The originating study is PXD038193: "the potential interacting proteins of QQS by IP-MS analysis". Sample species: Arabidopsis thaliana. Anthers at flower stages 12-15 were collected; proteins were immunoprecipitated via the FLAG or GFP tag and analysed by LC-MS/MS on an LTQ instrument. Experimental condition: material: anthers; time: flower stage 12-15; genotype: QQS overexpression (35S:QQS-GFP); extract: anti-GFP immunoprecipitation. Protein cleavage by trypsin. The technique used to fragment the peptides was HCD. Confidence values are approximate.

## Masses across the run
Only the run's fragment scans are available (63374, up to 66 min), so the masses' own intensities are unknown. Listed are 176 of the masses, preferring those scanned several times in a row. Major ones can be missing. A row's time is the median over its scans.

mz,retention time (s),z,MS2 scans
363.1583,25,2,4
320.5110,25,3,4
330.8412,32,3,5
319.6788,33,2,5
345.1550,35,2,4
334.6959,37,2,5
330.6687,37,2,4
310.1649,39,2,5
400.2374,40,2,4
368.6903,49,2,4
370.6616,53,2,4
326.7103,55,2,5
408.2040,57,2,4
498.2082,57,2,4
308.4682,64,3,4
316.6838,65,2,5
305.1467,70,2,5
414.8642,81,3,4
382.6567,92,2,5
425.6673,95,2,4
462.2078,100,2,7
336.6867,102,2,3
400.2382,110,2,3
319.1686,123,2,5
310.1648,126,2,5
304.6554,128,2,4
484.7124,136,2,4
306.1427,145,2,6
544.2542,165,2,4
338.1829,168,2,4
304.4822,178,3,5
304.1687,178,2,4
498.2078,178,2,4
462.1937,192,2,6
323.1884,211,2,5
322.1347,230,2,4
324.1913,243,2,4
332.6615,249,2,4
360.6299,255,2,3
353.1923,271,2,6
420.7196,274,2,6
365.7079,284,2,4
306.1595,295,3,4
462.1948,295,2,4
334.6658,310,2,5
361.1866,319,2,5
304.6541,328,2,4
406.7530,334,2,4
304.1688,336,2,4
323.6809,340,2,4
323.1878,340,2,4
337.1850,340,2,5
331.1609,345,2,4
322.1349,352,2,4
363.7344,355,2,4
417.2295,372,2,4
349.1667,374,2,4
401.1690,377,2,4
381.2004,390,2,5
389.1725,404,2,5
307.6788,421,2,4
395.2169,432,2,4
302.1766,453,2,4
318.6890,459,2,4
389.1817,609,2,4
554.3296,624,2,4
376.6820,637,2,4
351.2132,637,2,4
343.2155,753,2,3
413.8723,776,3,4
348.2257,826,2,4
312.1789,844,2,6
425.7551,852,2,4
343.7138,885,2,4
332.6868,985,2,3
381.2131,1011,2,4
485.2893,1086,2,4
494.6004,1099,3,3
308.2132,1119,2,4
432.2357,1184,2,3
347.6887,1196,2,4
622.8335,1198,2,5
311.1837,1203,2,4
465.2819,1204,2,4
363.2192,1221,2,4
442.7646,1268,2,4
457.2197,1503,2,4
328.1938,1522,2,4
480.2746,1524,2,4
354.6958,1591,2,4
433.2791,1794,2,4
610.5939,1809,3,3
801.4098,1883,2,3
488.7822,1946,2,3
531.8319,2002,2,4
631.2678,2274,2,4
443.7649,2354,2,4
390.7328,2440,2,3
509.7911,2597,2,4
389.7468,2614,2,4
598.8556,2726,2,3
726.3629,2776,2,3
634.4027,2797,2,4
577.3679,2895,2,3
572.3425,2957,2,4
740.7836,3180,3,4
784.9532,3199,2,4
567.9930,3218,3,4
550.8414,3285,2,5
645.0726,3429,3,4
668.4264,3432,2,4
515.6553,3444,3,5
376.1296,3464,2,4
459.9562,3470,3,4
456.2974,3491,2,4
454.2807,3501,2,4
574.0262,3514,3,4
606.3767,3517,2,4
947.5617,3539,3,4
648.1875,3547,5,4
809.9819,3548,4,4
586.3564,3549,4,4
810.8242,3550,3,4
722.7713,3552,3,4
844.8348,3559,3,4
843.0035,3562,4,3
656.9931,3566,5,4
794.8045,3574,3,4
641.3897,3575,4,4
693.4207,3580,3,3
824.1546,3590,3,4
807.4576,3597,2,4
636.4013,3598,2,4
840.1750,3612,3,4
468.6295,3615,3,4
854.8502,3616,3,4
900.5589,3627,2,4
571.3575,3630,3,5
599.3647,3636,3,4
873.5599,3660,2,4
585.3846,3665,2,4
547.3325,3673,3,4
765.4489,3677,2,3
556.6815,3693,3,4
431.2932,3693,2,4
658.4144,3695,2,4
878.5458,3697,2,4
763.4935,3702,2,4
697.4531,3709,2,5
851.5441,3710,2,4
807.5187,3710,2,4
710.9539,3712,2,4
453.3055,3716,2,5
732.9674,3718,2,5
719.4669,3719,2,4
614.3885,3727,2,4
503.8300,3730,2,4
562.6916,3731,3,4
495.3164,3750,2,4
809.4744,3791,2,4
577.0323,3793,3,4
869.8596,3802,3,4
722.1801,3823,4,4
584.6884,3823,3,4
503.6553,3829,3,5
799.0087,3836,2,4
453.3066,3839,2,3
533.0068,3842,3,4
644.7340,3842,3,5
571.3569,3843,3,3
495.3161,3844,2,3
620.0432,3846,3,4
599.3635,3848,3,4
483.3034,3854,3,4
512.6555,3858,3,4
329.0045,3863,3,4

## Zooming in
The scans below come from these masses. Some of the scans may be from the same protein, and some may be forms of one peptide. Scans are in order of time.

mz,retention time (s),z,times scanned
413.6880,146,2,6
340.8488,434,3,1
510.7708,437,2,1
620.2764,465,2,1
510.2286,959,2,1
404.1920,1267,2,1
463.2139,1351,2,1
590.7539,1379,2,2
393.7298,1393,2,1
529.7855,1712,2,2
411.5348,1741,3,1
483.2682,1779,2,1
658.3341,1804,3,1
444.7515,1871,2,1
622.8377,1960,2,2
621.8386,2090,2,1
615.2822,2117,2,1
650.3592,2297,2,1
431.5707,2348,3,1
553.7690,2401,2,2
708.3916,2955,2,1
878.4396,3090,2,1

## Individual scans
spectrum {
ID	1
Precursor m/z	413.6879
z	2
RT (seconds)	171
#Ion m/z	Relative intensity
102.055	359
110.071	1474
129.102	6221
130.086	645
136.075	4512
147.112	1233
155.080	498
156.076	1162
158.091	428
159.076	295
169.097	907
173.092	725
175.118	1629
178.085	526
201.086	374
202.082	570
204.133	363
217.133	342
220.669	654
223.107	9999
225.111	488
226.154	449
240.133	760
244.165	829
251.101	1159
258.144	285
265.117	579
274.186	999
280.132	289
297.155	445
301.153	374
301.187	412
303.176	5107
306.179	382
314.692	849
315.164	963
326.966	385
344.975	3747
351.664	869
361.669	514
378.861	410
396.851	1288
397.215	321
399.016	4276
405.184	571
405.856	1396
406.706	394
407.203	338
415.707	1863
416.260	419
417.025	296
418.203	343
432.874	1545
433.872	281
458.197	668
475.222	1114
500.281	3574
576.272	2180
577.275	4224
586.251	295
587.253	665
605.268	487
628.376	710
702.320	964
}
Peak identities: no assignments
Rank 1: no reliable match

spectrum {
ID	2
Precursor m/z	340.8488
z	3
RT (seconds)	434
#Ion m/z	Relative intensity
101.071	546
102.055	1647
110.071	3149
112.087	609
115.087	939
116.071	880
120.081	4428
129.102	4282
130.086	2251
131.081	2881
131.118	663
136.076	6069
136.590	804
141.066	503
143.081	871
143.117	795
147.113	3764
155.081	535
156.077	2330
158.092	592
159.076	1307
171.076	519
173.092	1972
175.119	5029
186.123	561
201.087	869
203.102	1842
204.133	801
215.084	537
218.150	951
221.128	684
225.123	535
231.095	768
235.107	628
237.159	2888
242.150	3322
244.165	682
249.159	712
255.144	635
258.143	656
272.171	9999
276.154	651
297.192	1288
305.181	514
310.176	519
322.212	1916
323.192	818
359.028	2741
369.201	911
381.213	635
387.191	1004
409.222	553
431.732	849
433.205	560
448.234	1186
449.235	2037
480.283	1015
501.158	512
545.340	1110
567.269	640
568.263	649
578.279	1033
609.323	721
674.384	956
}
Peak identities: {"175.119": "y1", "545.340": "y4", "674.384": "y5", "431.732": "y7^2", "159.076": "b2", "158.092": "y1-NH3", "141.066": "b2-H2O", "131.081": "a2", "102.055": "imm(E)", "112.087": "imm(R-NH3)"}
Rank 1: SASTEEIKR (90%)
Source protein: Regulator of chromosome condensation (RCC1) family protein (At5g11580, A0A654G0U8)

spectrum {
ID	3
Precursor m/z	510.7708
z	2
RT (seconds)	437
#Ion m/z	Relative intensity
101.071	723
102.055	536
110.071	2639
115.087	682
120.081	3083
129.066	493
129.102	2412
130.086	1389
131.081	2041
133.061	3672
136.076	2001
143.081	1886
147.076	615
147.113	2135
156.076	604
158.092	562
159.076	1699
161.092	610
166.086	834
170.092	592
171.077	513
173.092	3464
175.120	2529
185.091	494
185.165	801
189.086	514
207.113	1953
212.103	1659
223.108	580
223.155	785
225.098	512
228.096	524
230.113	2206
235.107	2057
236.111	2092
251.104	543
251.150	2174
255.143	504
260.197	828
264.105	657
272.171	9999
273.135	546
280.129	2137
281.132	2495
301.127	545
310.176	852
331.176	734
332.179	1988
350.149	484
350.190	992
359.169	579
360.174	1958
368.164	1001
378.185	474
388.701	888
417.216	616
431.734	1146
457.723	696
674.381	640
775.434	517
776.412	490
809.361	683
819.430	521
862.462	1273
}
The same neutral mass as scan 2, in a different charge state and at about the same time. Recurring here: scan 2's b2, y1, y5 and y7^2.
Peak identities: {"175.120": "y1", "674.381": "y5", "775.434": "y6", "862.462": "y7", "431.734": "y7^2", "159.076": "b2", "158.092": "y1-NH3", "228.096": "b3-H2O", "131.081": "a2", "102.055": "imm(E)"}
Rank 1: SASTEEIKR (90%)
Source protein: Regulator of chromosome condensation (RCC1) family protein (At5g11580, A0A654G0U8)

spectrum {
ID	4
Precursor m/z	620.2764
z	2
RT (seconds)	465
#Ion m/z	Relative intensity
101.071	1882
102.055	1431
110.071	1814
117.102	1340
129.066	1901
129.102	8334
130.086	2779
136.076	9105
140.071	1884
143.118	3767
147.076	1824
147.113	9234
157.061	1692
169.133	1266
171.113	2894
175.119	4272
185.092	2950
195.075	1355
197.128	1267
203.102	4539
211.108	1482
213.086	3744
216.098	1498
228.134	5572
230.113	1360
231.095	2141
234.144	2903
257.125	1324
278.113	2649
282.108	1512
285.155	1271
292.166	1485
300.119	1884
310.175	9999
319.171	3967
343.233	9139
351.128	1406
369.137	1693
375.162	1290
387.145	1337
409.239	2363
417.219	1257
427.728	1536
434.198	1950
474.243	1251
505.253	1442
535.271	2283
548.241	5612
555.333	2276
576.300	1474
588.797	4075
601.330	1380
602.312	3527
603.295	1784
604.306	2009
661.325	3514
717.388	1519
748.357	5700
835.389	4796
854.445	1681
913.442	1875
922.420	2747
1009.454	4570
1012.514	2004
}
Peak identities: {"175.119": "y1", "319.171": "y3", "434.198": "y4", "548.241": "y5", "661.325": "y6", "748.357": "y7", "835.389": "y8", "922.420": "y9", "1009.454": "y10", "231.095": "b2", "213.086": "b2-H2O", "300.119": "b3-H2O", "102.055": "a1", "203.102": "a2"}
Rank 1: ETSSSSLNDSGR (99%)
Source protein: Regulator of chromosome condensation (RCC1) family protein (At5g11580, A0A654G0U8)

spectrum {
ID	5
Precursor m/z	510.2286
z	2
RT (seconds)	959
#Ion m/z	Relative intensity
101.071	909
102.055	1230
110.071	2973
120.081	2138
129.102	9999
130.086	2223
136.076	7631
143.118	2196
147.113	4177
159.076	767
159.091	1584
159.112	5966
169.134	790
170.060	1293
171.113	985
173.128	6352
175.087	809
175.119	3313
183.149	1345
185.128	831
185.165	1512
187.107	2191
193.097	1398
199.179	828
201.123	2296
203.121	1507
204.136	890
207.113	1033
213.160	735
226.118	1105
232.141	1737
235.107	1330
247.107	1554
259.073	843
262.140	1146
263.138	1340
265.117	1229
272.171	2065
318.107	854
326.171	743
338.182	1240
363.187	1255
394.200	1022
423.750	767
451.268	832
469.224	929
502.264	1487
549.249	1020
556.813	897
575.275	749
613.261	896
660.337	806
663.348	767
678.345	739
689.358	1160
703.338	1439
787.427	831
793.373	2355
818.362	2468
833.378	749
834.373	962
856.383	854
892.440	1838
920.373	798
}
Peak identities: {"147.113": "y1", "204.136": "y2", "613.261": "y5", "920.373": "y8", "187.107": "b2", "129.102": "y1-H2O", "130.086": "y1-NH3", "856.383": "y8-CH4SO", "226.118": "b3-H2O", "159.112": "a2", "120.081": "imm(F)", "136.076": "imm(Y)"}
Rank 1: VSGYFDM[Oxidation]GK (99%)
Source protein: Regulator of chromosome condensation (RCC1) family protein (At5g11580, A0A654G0U8)

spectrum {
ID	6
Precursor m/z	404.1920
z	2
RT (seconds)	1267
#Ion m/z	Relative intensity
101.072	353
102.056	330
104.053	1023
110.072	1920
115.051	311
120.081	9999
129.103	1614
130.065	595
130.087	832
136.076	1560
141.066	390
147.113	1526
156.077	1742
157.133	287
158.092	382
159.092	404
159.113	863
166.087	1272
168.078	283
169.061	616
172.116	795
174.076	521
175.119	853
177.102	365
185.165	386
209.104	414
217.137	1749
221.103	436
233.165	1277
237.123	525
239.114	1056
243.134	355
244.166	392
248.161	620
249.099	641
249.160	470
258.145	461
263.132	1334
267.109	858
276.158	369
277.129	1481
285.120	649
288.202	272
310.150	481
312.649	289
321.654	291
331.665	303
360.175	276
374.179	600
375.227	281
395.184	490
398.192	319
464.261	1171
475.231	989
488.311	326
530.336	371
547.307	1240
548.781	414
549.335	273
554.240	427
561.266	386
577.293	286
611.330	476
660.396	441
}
Peak identities: {"166.087": "y1", "237.123": "y2", "374.179": "y3", "475.231": "y4", "321.654": "b6^2", "168.078": "b2-H2O", "169.061": "b2-NH3", "554.240": "b5-NH3", "277.129": "b5-H2O^2", "312.649": "b6-H2O^2", "101.072": "a1", "158.092": "a2", "395.184": "precursor-H2O^2", "310.150": "internal THA", "110.072": "imm(H)", "120.081": "imm(F)"}
Rank 1: QGFTHAF (95%)
Source protein: Stress-response A/B barrel domain-containing protein At5g22580 (At5g22580, Q9FK81)

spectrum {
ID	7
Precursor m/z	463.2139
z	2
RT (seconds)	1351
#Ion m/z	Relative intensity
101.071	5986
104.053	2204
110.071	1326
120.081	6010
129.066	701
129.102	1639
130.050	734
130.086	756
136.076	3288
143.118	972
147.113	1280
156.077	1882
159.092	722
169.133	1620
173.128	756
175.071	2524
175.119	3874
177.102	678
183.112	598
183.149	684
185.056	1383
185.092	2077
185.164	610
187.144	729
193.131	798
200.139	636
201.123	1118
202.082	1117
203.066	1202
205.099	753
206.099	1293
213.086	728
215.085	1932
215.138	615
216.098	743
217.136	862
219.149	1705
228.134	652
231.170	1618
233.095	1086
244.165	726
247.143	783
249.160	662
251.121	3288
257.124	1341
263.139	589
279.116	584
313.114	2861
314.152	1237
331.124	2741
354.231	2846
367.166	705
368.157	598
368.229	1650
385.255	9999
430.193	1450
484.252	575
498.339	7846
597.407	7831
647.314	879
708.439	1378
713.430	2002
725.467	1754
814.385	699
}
Peak identities: {"156.077": "y1", "257.124": "y2", "484.252": "y4", "647.314": "y5", "279.116": "b2", "368.157": "y3-NH3", "251.121": "a2", "101.071": "imm(Q)", "104.053": "imm(M)", "110.071": "imm(H)", "120.081": "imm(F)", "136.076": "imm(Y)"}
Rank 1: MFYVQTH (65%)
Source protein: 60S ribosomal export protein NMD3 (AT9943_LOCUS6298, A0A7G2EB84), if the peptide is right

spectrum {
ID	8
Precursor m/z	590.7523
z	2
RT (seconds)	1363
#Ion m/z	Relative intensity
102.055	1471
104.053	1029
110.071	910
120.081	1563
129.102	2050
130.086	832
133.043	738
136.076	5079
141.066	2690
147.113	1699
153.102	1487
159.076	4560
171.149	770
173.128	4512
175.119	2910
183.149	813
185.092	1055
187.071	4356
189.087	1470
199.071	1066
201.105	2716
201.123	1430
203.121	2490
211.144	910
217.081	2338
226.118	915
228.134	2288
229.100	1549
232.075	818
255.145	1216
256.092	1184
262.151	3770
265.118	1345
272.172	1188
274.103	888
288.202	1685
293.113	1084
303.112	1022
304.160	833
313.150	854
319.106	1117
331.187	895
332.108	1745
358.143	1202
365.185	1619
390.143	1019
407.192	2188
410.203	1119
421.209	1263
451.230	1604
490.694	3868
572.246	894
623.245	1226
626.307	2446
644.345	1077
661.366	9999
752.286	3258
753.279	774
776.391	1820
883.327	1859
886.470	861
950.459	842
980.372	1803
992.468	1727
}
Peak identities: {"175.119": "y1", "262.151": "y2", "623.245": "y5", "752.286": "y6", "883.327": "y7", "980.372": "y8", "490.694": "y8^2", "201.123": "b2", "173.128": "a2", "358.143": "internal PME", "102.055": "imm(E)", "104.053": "imm(M)"}
Rank 1: SLPMEMDDSR (99%)
Source protein: 60S ribosomal export protein NMD3 (AT9943_LOCUS6298, A0A7G2EB84)
Likely also present: GESEDPIFER/2 at m/z 589.77, with b2 187.071, b3 274.103, y2 304.160, y3 451.230, y5 661.366, y6 776.391, y8 992.468

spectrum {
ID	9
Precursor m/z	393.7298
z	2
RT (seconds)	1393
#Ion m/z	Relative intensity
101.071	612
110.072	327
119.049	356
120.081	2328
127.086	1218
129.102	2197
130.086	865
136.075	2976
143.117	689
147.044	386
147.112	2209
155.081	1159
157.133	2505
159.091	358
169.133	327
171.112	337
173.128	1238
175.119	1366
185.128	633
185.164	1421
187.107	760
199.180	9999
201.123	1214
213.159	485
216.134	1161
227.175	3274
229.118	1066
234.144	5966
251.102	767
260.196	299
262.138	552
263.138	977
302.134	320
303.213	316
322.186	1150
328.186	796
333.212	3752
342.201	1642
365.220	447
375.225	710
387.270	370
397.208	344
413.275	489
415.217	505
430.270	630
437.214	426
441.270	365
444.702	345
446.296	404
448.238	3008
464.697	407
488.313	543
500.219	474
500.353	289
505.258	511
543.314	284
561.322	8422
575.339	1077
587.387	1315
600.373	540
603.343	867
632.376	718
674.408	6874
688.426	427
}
Peak identities: {"147.112": "y1", "234.144": "y2", "333.212": "y3", "446.296": "y4", "632.376": "y5", "365.220": "y6^2", "155.081": "b2", "129.102": "y1-H2O", "130.086": "y1-NH3", "216.134": "y2-H2O", "127.086": "a2", "159.091": "imm(W)"}
Rank 1: GPWLVSK (99%)
Source protein: hypothetical protein (At3g55290, A0A654FFZ1)

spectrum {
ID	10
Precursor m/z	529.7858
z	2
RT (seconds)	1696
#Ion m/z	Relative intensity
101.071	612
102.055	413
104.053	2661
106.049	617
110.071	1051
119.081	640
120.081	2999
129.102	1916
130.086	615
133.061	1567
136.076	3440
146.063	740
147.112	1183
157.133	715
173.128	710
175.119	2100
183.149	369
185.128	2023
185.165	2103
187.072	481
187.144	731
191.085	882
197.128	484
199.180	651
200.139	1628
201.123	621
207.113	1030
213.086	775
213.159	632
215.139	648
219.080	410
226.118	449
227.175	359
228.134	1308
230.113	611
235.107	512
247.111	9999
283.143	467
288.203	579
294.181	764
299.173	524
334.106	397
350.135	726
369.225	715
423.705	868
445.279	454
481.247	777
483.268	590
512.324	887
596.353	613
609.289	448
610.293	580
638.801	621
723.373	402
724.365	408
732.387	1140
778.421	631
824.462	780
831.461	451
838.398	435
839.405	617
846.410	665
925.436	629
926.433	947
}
Peak identities: {"175.119": "y1", "369.225": "y3", "483.268": "y4", "596.353": "y5", "824.462": "y7", "235.107": "b2", "350.135": "b3", "207.113": "a2", "136.076": "imm(Y)"}
Rank 1: YADLLNPPR (99%)
Source protein: NADPH--cytochrome P450 reductase 1 (ATR1, Q9SB48)

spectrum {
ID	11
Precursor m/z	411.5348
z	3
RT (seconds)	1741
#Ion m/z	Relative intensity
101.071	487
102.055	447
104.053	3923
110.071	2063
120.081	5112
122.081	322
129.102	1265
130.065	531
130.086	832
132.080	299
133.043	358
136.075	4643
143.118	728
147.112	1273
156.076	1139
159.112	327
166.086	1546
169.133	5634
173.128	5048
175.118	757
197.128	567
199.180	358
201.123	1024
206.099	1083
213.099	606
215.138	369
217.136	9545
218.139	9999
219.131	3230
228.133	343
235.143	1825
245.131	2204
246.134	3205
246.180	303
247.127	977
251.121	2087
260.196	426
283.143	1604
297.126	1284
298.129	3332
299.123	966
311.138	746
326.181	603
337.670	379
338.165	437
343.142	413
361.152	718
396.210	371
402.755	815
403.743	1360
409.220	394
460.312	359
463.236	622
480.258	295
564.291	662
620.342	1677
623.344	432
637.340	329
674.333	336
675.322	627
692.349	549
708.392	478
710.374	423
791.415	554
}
Peak identities: {"156.076": "y1", "213.099": "y2", "326.181": "y3", "463.236": "y4", "564.291": "y5", "692.349": "y6", "791.415": "y7", "396.210": "y7^2", "674.333": "y6-H2O", "675.322": "y6-NH3", "337.670": "y6-H2O^2", "338.165": "y6-NH3^2", "251.121": "a2", "409.220": "internal THLG", "480.258": "internal QTHL", "101.071": "imm(Q)", "104.053": "imm(M)", "110.071": "imm(H)", "120.081": "imm(F)", "136.075": "imm(Y)"}
Rank 1: MFYVQTHLGH (95%)
Source protein: 60S ribosomal export protein NMD3 (AT9943_LOCUS6298, A0A7G2EB84)

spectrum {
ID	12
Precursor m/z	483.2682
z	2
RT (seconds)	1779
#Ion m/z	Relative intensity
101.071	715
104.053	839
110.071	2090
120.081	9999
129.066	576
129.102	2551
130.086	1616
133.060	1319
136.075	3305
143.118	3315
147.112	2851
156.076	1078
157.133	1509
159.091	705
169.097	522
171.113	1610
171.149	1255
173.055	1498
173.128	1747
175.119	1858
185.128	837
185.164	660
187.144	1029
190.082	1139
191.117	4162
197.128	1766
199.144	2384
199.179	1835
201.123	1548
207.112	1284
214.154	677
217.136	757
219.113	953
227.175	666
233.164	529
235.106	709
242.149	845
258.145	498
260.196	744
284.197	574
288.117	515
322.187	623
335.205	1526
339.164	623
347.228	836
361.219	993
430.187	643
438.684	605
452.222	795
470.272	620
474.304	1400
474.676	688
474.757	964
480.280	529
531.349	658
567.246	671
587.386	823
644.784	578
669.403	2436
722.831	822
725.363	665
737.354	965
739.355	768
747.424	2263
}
Peak identities: {"147.112": "y1", "260.196": "y2", "347.228": "y3", "531.349": "y5", "747.424": "y7", "219.113": "b2", "129.102": "y1-H2O", "130.086": "y1-NH3", "322.187": "y6-NH3^2", "191.117": "a2", "474.757": "precursor-NH3^2", "288.117": "internal SEA", "120.081": "imm(F)"}
Rank 1: AFSEALSLK (99%)
Source protein: S-adenosyl-L-methionine-dependent tRNA 4-demethylwyosine synthase (TYW1, Q8RXN5)

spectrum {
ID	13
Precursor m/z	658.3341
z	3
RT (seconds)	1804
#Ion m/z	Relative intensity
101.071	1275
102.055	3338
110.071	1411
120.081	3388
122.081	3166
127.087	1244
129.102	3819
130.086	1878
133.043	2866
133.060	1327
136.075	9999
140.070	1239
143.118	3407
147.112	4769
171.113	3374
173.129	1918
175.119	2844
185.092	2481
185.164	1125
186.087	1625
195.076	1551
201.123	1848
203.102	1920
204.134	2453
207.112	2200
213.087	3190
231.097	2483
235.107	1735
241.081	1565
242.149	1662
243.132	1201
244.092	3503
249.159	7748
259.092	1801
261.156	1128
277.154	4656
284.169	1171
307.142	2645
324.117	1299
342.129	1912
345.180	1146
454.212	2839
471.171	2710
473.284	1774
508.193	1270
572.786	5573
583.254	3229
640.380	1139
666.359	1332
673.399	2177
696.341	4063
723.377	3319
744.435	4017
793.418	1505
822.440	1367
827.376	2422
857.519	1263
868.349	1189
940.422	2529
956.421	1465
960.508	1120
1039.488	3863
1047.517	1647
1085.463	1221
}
Peak identities: {"147.112": "y1", "284.169": "y2", "666.359": "y6", "723.377": "y7", "822.440": "y8", "793.418": "y15^2", "171.113": "b2", "868.349": "b8", "129.102": "y1-H2O", "130.086": "y1-NH3", "143.118": "a2", "102.055": "imm(E)", "110.071": "imm(H)", "133.043": "imm(C(cam))"}
Rank 1: VAC[Carbamidomethyl]GDEHVVALVGPGDIHK (90%)
Source protein: Regulator of chromosome condensation (RCC1) family protein (At5g11580, A0A654G0U8)
Likely also present: ETEEMLEFC[Carbamidomethyl]K/2 at m/z 658.28, with b2 231.097, y2 307.142, y3 454.212, y4 583.254, y5 696.341, y6 827.376, y7 956.421, y8 1085.463

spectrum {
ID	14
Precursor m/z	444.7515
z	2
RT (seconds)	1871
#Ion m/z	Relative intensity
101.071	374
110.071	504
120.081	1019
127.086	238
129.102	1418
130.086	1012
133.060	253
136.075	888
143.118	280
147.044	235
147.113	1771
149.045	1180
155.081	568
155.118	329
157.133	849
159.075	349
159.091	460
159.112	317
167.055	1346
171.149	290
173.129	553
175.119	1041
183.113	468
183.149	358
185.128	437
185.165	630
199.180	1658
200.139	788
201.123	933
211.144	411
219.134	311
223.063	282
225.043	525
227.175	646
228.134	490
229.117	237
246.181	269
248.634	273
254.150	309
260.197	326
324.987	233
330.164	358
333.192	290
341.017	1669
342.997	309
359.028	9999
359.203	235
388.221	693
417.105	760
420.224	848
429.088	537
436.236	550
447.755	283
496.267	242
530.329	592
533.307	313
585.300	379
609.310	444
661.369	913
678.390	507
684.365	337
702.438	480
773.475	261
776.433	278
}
Peak identities: {"175.119": "y1", "530.329": "y4", "661.369": "y5", "228.134": "b3", "101.071": "a2", "200.139": "a3", "436.236": "precursor-NH3^2"}
Rank 1: GAVMEILR (90%)
Source protein: Putative extensin (At2g46630, Q9ZNU3)

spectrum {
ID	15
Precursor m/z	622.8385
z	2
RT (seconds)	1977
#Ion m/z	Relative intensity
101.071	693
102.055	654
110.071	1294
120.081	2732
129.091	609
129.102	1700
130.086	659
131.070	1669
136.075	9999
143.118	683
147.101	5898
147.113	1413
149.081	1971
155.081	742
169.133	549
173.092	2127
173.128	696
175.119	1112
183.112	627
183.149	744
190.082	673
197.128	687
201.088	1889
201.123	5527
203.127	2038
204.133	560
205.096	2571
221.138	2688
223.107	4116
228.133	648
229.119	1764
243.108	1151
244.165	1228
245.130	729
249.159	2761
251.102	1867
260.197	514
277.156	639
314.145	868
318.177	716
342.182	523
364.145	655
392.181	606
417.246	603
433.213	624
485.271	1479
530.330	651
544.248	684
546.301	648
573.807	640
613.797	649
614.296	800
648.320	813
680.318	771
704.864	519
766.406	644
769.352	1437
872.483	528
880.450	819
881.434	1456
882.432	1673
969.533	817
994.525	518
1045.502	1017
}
Peak identities: {"147.113": "y1", "204.133": "y2", "318.177": "y3", "417.246": "y4", "530.330": "y5", "872.483": "y8", "969.533": "y9", "485.271": "y9^2", "205.096": "b2", "129.102": "y1-H2O", "130.086": "y1-NH3", "120.081": "imm(F)"}
Rank 1: FGAPDNILVNGK (90%)
Source protein: hypothetical protein (AT9943_LOCUS17149, A0A7G2F241)

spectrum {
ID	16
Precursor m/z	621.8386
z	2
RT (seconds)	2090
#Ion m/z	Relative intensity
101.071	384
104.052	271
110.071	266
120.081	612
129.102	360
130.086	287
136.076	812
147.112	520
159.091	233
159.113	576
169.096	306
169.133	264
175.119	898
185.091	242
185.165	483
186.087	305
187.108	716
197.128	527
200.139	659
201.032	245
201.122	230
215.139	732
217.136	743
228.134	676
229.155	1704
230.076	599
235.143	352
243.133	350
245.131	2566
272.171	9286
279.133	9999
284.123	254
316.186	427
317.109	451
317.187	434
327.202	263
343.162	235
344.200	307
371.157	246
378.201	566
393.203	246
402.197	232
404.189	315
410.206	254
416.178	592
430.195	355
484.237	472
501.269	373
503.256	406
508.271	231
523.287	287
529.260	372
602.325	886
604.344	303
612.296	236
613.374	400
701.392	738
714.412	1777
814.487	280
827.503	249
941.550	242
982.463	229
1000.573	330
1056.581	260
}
Peak identities: {"175.119": "y1", "272.171": "y2", "613.374": "y5", "714.412": "y6", "827.503": "y7", "941.550": "y8", "1056.581": "y9", "187.108": "b2", "416.178": "b4", "529.260": "b5", "169.096": "b2-H2O", "284.123": "b3-H2O", "612.296": "b6-H2O", "159.113": "a2", "501.269": "a5", "317.109": "internal SDN", "343.162": "internal DNI", "430.195": "internal SDNI"}
Rank 1: VSDNITLLDPR (99%)
Source protein: 60S ribosomal export protein NMD3 (AT9943_LOCUS6298, A0A7G2EB84)

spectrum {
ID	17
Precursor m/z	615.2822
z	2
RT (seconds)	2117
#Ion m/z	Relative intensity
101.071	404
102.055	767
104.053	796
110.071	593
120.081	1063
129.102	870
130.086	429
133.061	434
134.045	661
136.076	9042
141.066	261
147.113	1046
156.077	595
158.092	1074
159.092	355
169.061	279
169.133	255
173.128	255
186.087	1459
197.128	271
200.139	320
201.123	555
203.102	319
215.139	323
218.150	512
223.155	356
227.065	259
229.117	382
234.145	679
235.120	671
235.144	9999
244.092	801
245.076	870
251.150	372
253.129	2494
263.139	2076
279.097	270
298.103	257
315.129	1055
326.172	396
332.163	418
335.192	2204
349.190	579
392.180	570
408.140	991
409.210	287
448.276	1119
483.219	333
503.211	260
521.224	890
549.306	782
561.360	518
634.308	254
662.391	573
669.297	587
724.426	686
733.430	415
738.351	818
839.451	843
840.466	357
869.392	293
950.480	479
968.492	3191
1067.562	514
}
Peak identities: {"156.077": "y1", "253.129": "y2", "483.219": "y4", "669.297": "y5", "186.087": "b2", "315.129": "b3", "235.120": "y2-H2O", "169.061": "b2-NH3", "298.103": "b3-NH3", "158.092": "a2", "102.055": "imm(E)", "110.071": "imm(H)", "120.081": "imm(F)", "159.092": "imm(W)"}
Rank 1: NAEFVWTEPH (85%)
Source protein: 60S ribosomal export protein NMD3 (AT9943_LOCUS6298, A0A7G2EB84)

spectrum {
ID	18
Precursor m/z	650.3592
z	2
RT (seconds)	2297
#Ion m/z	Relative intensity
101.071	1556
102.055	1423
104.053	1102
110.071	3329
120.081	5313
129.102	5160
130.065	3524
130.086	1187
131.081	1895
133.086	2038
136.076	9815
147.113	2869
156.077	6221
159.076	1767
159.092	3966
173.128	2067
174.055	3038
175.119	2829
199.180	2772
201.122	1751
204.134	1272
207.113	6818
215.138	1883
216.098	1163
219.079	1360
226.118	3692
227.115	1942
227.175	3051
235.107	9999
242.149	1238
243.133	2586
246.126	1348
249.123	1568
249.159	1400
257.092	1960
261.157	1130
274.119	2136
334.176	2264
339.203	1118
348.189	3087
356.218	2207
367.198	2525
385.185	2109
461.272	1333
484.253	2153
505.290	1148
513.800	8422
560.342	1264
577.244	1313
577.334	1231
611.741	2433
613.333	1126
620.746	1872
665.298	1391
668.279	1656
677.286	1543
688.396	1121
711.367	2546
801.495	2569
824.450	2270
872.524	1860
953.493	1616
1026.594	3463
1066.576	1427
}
Peak identities: {"147.113": "y1", "261.157": "y2", "348.189": "y3", "461.272": "y4", "560.342": "y5", "688.396": "y6", "801.495": "y7", "1026.594": "y9", "513.800": "y9^2", "274.119": "b2", "129.102": "y1-H2O", "130.086": "y1-NH3", "505.290": "y9-NH3^2", "246.126": "a2", "339.203": "internal PQL", "101.071": "imm(Q)", "159.092": "imm(W)"}
Rank 1: WSPQLQVLSNK (99%)
Source protein: Flavonol 7-O-beta-glucosyltransferase UGT74F1 (UGT74F1, O22820) (or a close relative)
Likely also present: YALELSSAVYGK/2 at m/z 650.84, with y2 204.134, b2 235.107, y3 367.198, y7 711.367, y8 824.450, y9 953.493, y10 1066.576

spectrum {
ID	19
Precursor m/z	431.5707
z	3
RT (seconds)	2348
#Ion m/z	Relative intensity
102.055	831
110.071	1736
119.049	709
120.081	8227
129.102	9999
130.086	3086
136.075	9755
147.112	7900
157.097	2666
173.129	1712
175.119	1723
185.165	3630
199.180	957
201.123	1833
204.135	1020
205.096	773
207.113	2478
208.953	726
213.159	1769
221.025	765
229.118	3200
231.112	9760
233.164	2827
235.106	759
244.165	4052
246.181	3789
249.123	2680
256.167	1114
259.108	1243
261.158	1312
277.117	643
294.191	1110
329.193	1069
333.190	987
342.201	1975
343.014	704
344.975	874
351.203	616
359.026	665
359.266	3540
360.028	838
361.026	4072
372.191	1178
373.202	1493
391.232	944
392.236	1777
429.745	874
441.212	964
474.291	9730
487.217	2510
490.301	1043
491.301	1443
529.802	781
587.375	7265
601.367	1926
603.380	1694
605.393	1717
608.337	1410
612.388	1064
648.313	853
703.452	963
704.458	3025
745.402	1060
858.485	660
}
Peak identities: {"147.112": "y1", "204.135": "y2", "351.203": "y3", "608.337": "y6", "745.402": "y7", "373.202": "y7^2", "858.485": "y8", "429.745": "y8^2", "529.802": "y10^2", "235.106": "b2", "129.102": "y1-H2O", "130.086": "y1-NH3", "333.190": "y3-H2O", "207.113": "a2", "110.071": "imm(H)", "120.081": "imm(F)", "136.075": "imm(Y)"}
Rank 1: YASILHGSIFGK (99%)
Source protein: Regulator of chromosome condensation (RCC1) family protein (At5g11580, A0A654G0U8)

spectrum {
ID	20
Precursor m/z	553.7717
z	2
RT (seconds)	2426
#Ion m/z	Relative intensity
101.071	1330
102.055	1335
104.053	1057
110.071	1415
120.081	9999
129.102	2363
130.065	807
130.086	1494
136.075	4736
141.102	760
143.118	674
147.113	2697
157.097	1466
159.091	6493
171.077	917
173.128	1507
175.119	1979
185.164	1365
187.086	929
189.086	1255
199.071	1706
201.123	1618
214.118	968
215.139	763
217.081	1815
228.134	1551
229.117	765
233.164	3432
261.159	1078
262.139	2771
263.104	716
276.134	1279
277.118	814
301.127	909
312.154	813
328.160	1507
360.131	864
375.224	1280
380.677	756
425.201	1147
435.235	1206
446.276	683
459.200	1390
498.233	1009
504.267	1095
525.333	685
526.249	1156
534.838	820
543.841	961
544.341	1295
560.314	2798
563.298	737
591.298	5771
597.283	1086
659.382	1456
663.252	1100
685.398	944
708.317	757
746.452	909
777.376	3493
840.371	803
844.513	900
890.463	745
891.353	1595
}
Peak identities: {"147.113": "y1", "262.139": "y2", "375.224": "y3", "504.267": "y4", "591.298": "y5", "777.376": "y6", "890.463": "y7", "217.081": "b2", "129.102": "y1-H2O", "130.086": "y1-NH3", "380.677": "y6-NH3^2", "199.071": "b2-H2O", "312.154": "b3-H2O", "498.233": "b4-H2O", "102.055": "a1", "189.086": "a2", "159.091": "imm(W)"}
Rank 1: ESLWSELDK (99%)
Source protein: NADPH--cytochrome P450 reductase 1 (ATR1, Q9SB48)
Likely also present: VNNMVLFDQATYDK/3 at m/z 553.27, with b2 214.118, b3 328.160, y3 425.201, b4 459.200, y4 526.249, y5 597.283, y7 840.371

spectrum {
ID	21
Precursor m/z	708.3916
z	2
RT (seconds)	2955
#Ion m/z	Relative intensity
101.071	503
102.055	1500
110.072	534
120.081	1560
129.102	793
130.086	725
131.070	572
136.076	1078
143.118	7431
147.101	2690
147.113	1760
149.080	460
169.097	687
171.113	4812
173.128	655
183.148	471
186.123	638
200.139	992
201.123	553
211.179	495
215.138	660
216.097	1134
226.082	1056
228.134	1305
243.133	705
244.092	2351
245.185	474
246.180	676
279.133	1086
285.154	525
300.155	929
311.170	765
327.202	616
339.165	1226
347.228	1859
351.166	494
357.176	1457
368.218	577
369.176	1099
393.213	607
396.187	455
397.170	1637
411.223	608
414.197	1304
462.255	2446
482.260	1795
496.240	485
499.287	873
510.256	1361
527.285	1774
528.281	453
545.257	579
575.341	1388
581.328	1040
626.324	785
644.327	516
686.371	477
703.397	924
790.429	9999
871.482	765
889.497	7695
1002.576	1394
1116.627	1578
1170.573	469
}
Peak identities: {"147.113": "y1", "246.180": "y2", "347.228": "y3", "462.255": "y4", "575.341": "y5", "703.397": "y6", "790.429": "y7", "889.497": "y8", "1002.576": "y9", "1116.627": "y10", "171.113": "b2", "300.155": "b3", "414.197": "b4", "527.285": "b5", "129.102": "y1-H2O", "130.086": "y1-NH3", "686.371": "y6-NH3", "871.482": "y8-H2O", "396.187": "b4-H2O", "397.170": "b4-NH3", "510.256": "b5-NH3", "143.118": "a2", "499.287": "a5", "173.128": "internal TV-CO", "200.139": "internal NL-CO", "201.123": "internal TV", "215.138": "internal LE-CO", "216.097": "internal SQ", "226.082": "internal EN-H2O", "228.134": "internal NL", "243.133": "internal LE", "244.092": "internal EN", "327.202": "internal NLV", "339.165": "internal LEN-H2O", "357.176": "internal LEN", "101.071": "imm(Q)", "102.055": "imm(E)"}
Rank 1: GLENLVSQIDTVK (99%)
Source protein: Stress-response A/B barrel domain-containing protein At5g22580 (At5g22580, Q9FK81)

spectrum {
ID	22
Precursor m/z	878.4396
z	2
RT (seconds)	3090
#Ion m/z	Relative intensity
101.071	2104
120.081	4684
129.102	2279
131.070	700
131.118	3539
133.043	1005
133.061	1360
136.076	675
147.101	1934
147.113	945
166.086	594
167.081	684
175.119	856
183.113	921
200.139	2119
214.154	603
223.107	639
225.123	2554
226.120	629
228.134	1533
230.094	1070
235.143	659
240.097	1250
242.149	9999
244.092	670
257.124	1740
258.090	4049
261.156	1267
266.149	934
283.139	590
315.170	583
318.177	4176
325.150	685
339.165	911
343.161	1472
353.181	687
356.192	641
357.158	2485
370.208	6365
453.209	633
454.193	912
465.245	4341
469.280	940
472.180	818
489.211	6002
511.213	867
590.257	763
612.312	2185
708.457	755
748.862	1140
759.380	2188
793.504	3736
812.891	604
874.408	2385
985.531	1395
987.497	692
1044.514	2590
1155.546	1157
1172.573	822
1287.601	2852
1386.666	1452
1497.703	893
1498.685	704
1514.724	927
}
Peak identities: {"147.113": "y1", "261.156": "y2", "318.177": "y3", "465.245": "y4", "612.312": "y5", "759.380": "y6", "874.408": "y7", "987.497": "y8", "1044.514": "y9", "1172.573": "y10", "1287.601": "y11", "1386.666": "y12", "1514.724": "y13", "242.149": "b2", "370.208": "b3", "469.280": "b4", "129.102": "y1-H2O", "1155.546": "y10-NH3", "1497.703": "y13-NH3", "748.862": "y13-H2O^2", "812.891": "y14-H2O^2", "225.123": "b2-NH3", "353.181": "b3-NH3", "214.154": "a2", "200.139": "internal QV-CO", "228.134": "internal QV", "244.092": "internal DQ", "257.124": "internal QQ", "343.161": "internal QVD", "356.192": "internal QQV", "101.071": "imm(Q)", "120.081": "imm(F)"}
Rank 1: IQQVDQGIDFFFGNK (99%)
Source protein: 60S ribosomal export protein NMD3 (AT9943_LOCUS6298, A0A7G2EB84)

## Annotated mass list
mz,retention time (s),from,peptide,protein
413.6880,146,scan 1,unknown,-
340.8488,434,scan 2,SASTEEIKR,Regulator of chromosome condensation (RCC1) family protein (A0A654G0U8)
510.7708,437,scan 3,SASTEEIKR,Regulator of chromosome condensation (RCC1) family protein (A0A654G0U8)
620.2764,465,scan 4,ETSSSSLNDSGR,Regulator of chromosome condensation (RCC1) family protein (A0A654G0U8)
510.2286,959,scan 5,VSGYFDM[Oxidation]GK,Regulator of chromosome condensation (RCC1) family protein (A0A654G0U8)
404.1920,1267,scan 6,QGFTHAF,At5g22580
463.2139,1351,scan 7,MFYVQTH (uncertain),"60S ribosomal export protein NMD3 (A0A7G2EB84), if the peptide is right"
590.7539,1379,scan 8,SLPMEMDDSR,60S ribosomal export protein NMD3 (A0A7G2EB84)
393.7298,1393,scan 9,GPWLVSK,hypothetical protein (A0A654FFZ1)
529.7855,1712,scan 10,YADLLNPPR,ATR1
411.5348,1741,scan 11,MFYVQTHLGH,60S ribosomal export protein NMD3 (A0A7G2EB84)
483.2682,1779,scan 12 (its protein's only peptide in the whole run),AFSEALSLK,TYW1 (rests on one peptide)
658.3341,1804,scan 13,VAC[Carbamidomethyl]GDEHVVALVGPGDIHK,Regulator of chromosome condensation (RCC1) family protein (A0A654G0U8)
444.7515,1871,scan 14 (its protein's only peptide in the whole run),GAVMEILR,Putative extensin (Q9ZNU3) (rests on one peptide)
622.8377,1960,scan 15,FGAPDNILVNGK,hypothetical protein (A0A7G2F241)
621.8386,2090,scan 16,VSDNITLLDPR,60S ribosomal export protein NMD3 (A0A7G2EB84)
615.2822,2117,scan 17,NAEFVWTEPH,60S ribosomal export protein NMD3 (A0A7G2EB84)
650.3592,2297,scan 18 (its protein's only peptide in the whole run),WSPQLQVLSNK,UGT74F1 (or a close relative) (rests on one peptide)
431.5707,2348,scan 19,YASILHGSIFGK,Regulator of chromosome condensation (RCC1) family protein (A0A654G0U8)
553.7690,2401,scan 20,ESLWSELDK,ATR1
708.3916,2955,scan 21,GLENLVSQIDTVK,At5g22580
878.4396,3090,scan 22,IQQVDQGIDFFFGNK,60S ribosomal export protein NMD3 (A0A7G2EB84)

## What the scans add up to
- Scans 2, 3, 4, 5, 13 and 19: 5 peptides of Regulator of chromosome condensation (RCC1) family protein (At5g11580, A0A654G0U8). These scans cover residues 125-136, 202-220, 449-457, 468-479 and 493-501 of its 553 residues.
- Scans 6 and 21: 2 peptides of Stress-response A/B barrel domain-containing protein At5g22580 (At5g22580, Q9FK81). These scans cover residues 26-38 and 54-60 of its 111 residues.
- Scans 8, 11, 16, 17 and 22: 5 peptides of 60S ribosomal export protein NMD3 (AT9943_LOCUS6298, A0A7G2EB84). These scans cover residues 221-230, 313-327, 402-412, 476-485 and 547-556 of its 637 residues. Scan 7 may belong here too.
- Scans 10 and 20: 2 peptides of NADPH--cytochrome P450 reductase 1 (ATR1, Q9SB48). These scans cover residues 232-240 and 391-399 of its 692 residues.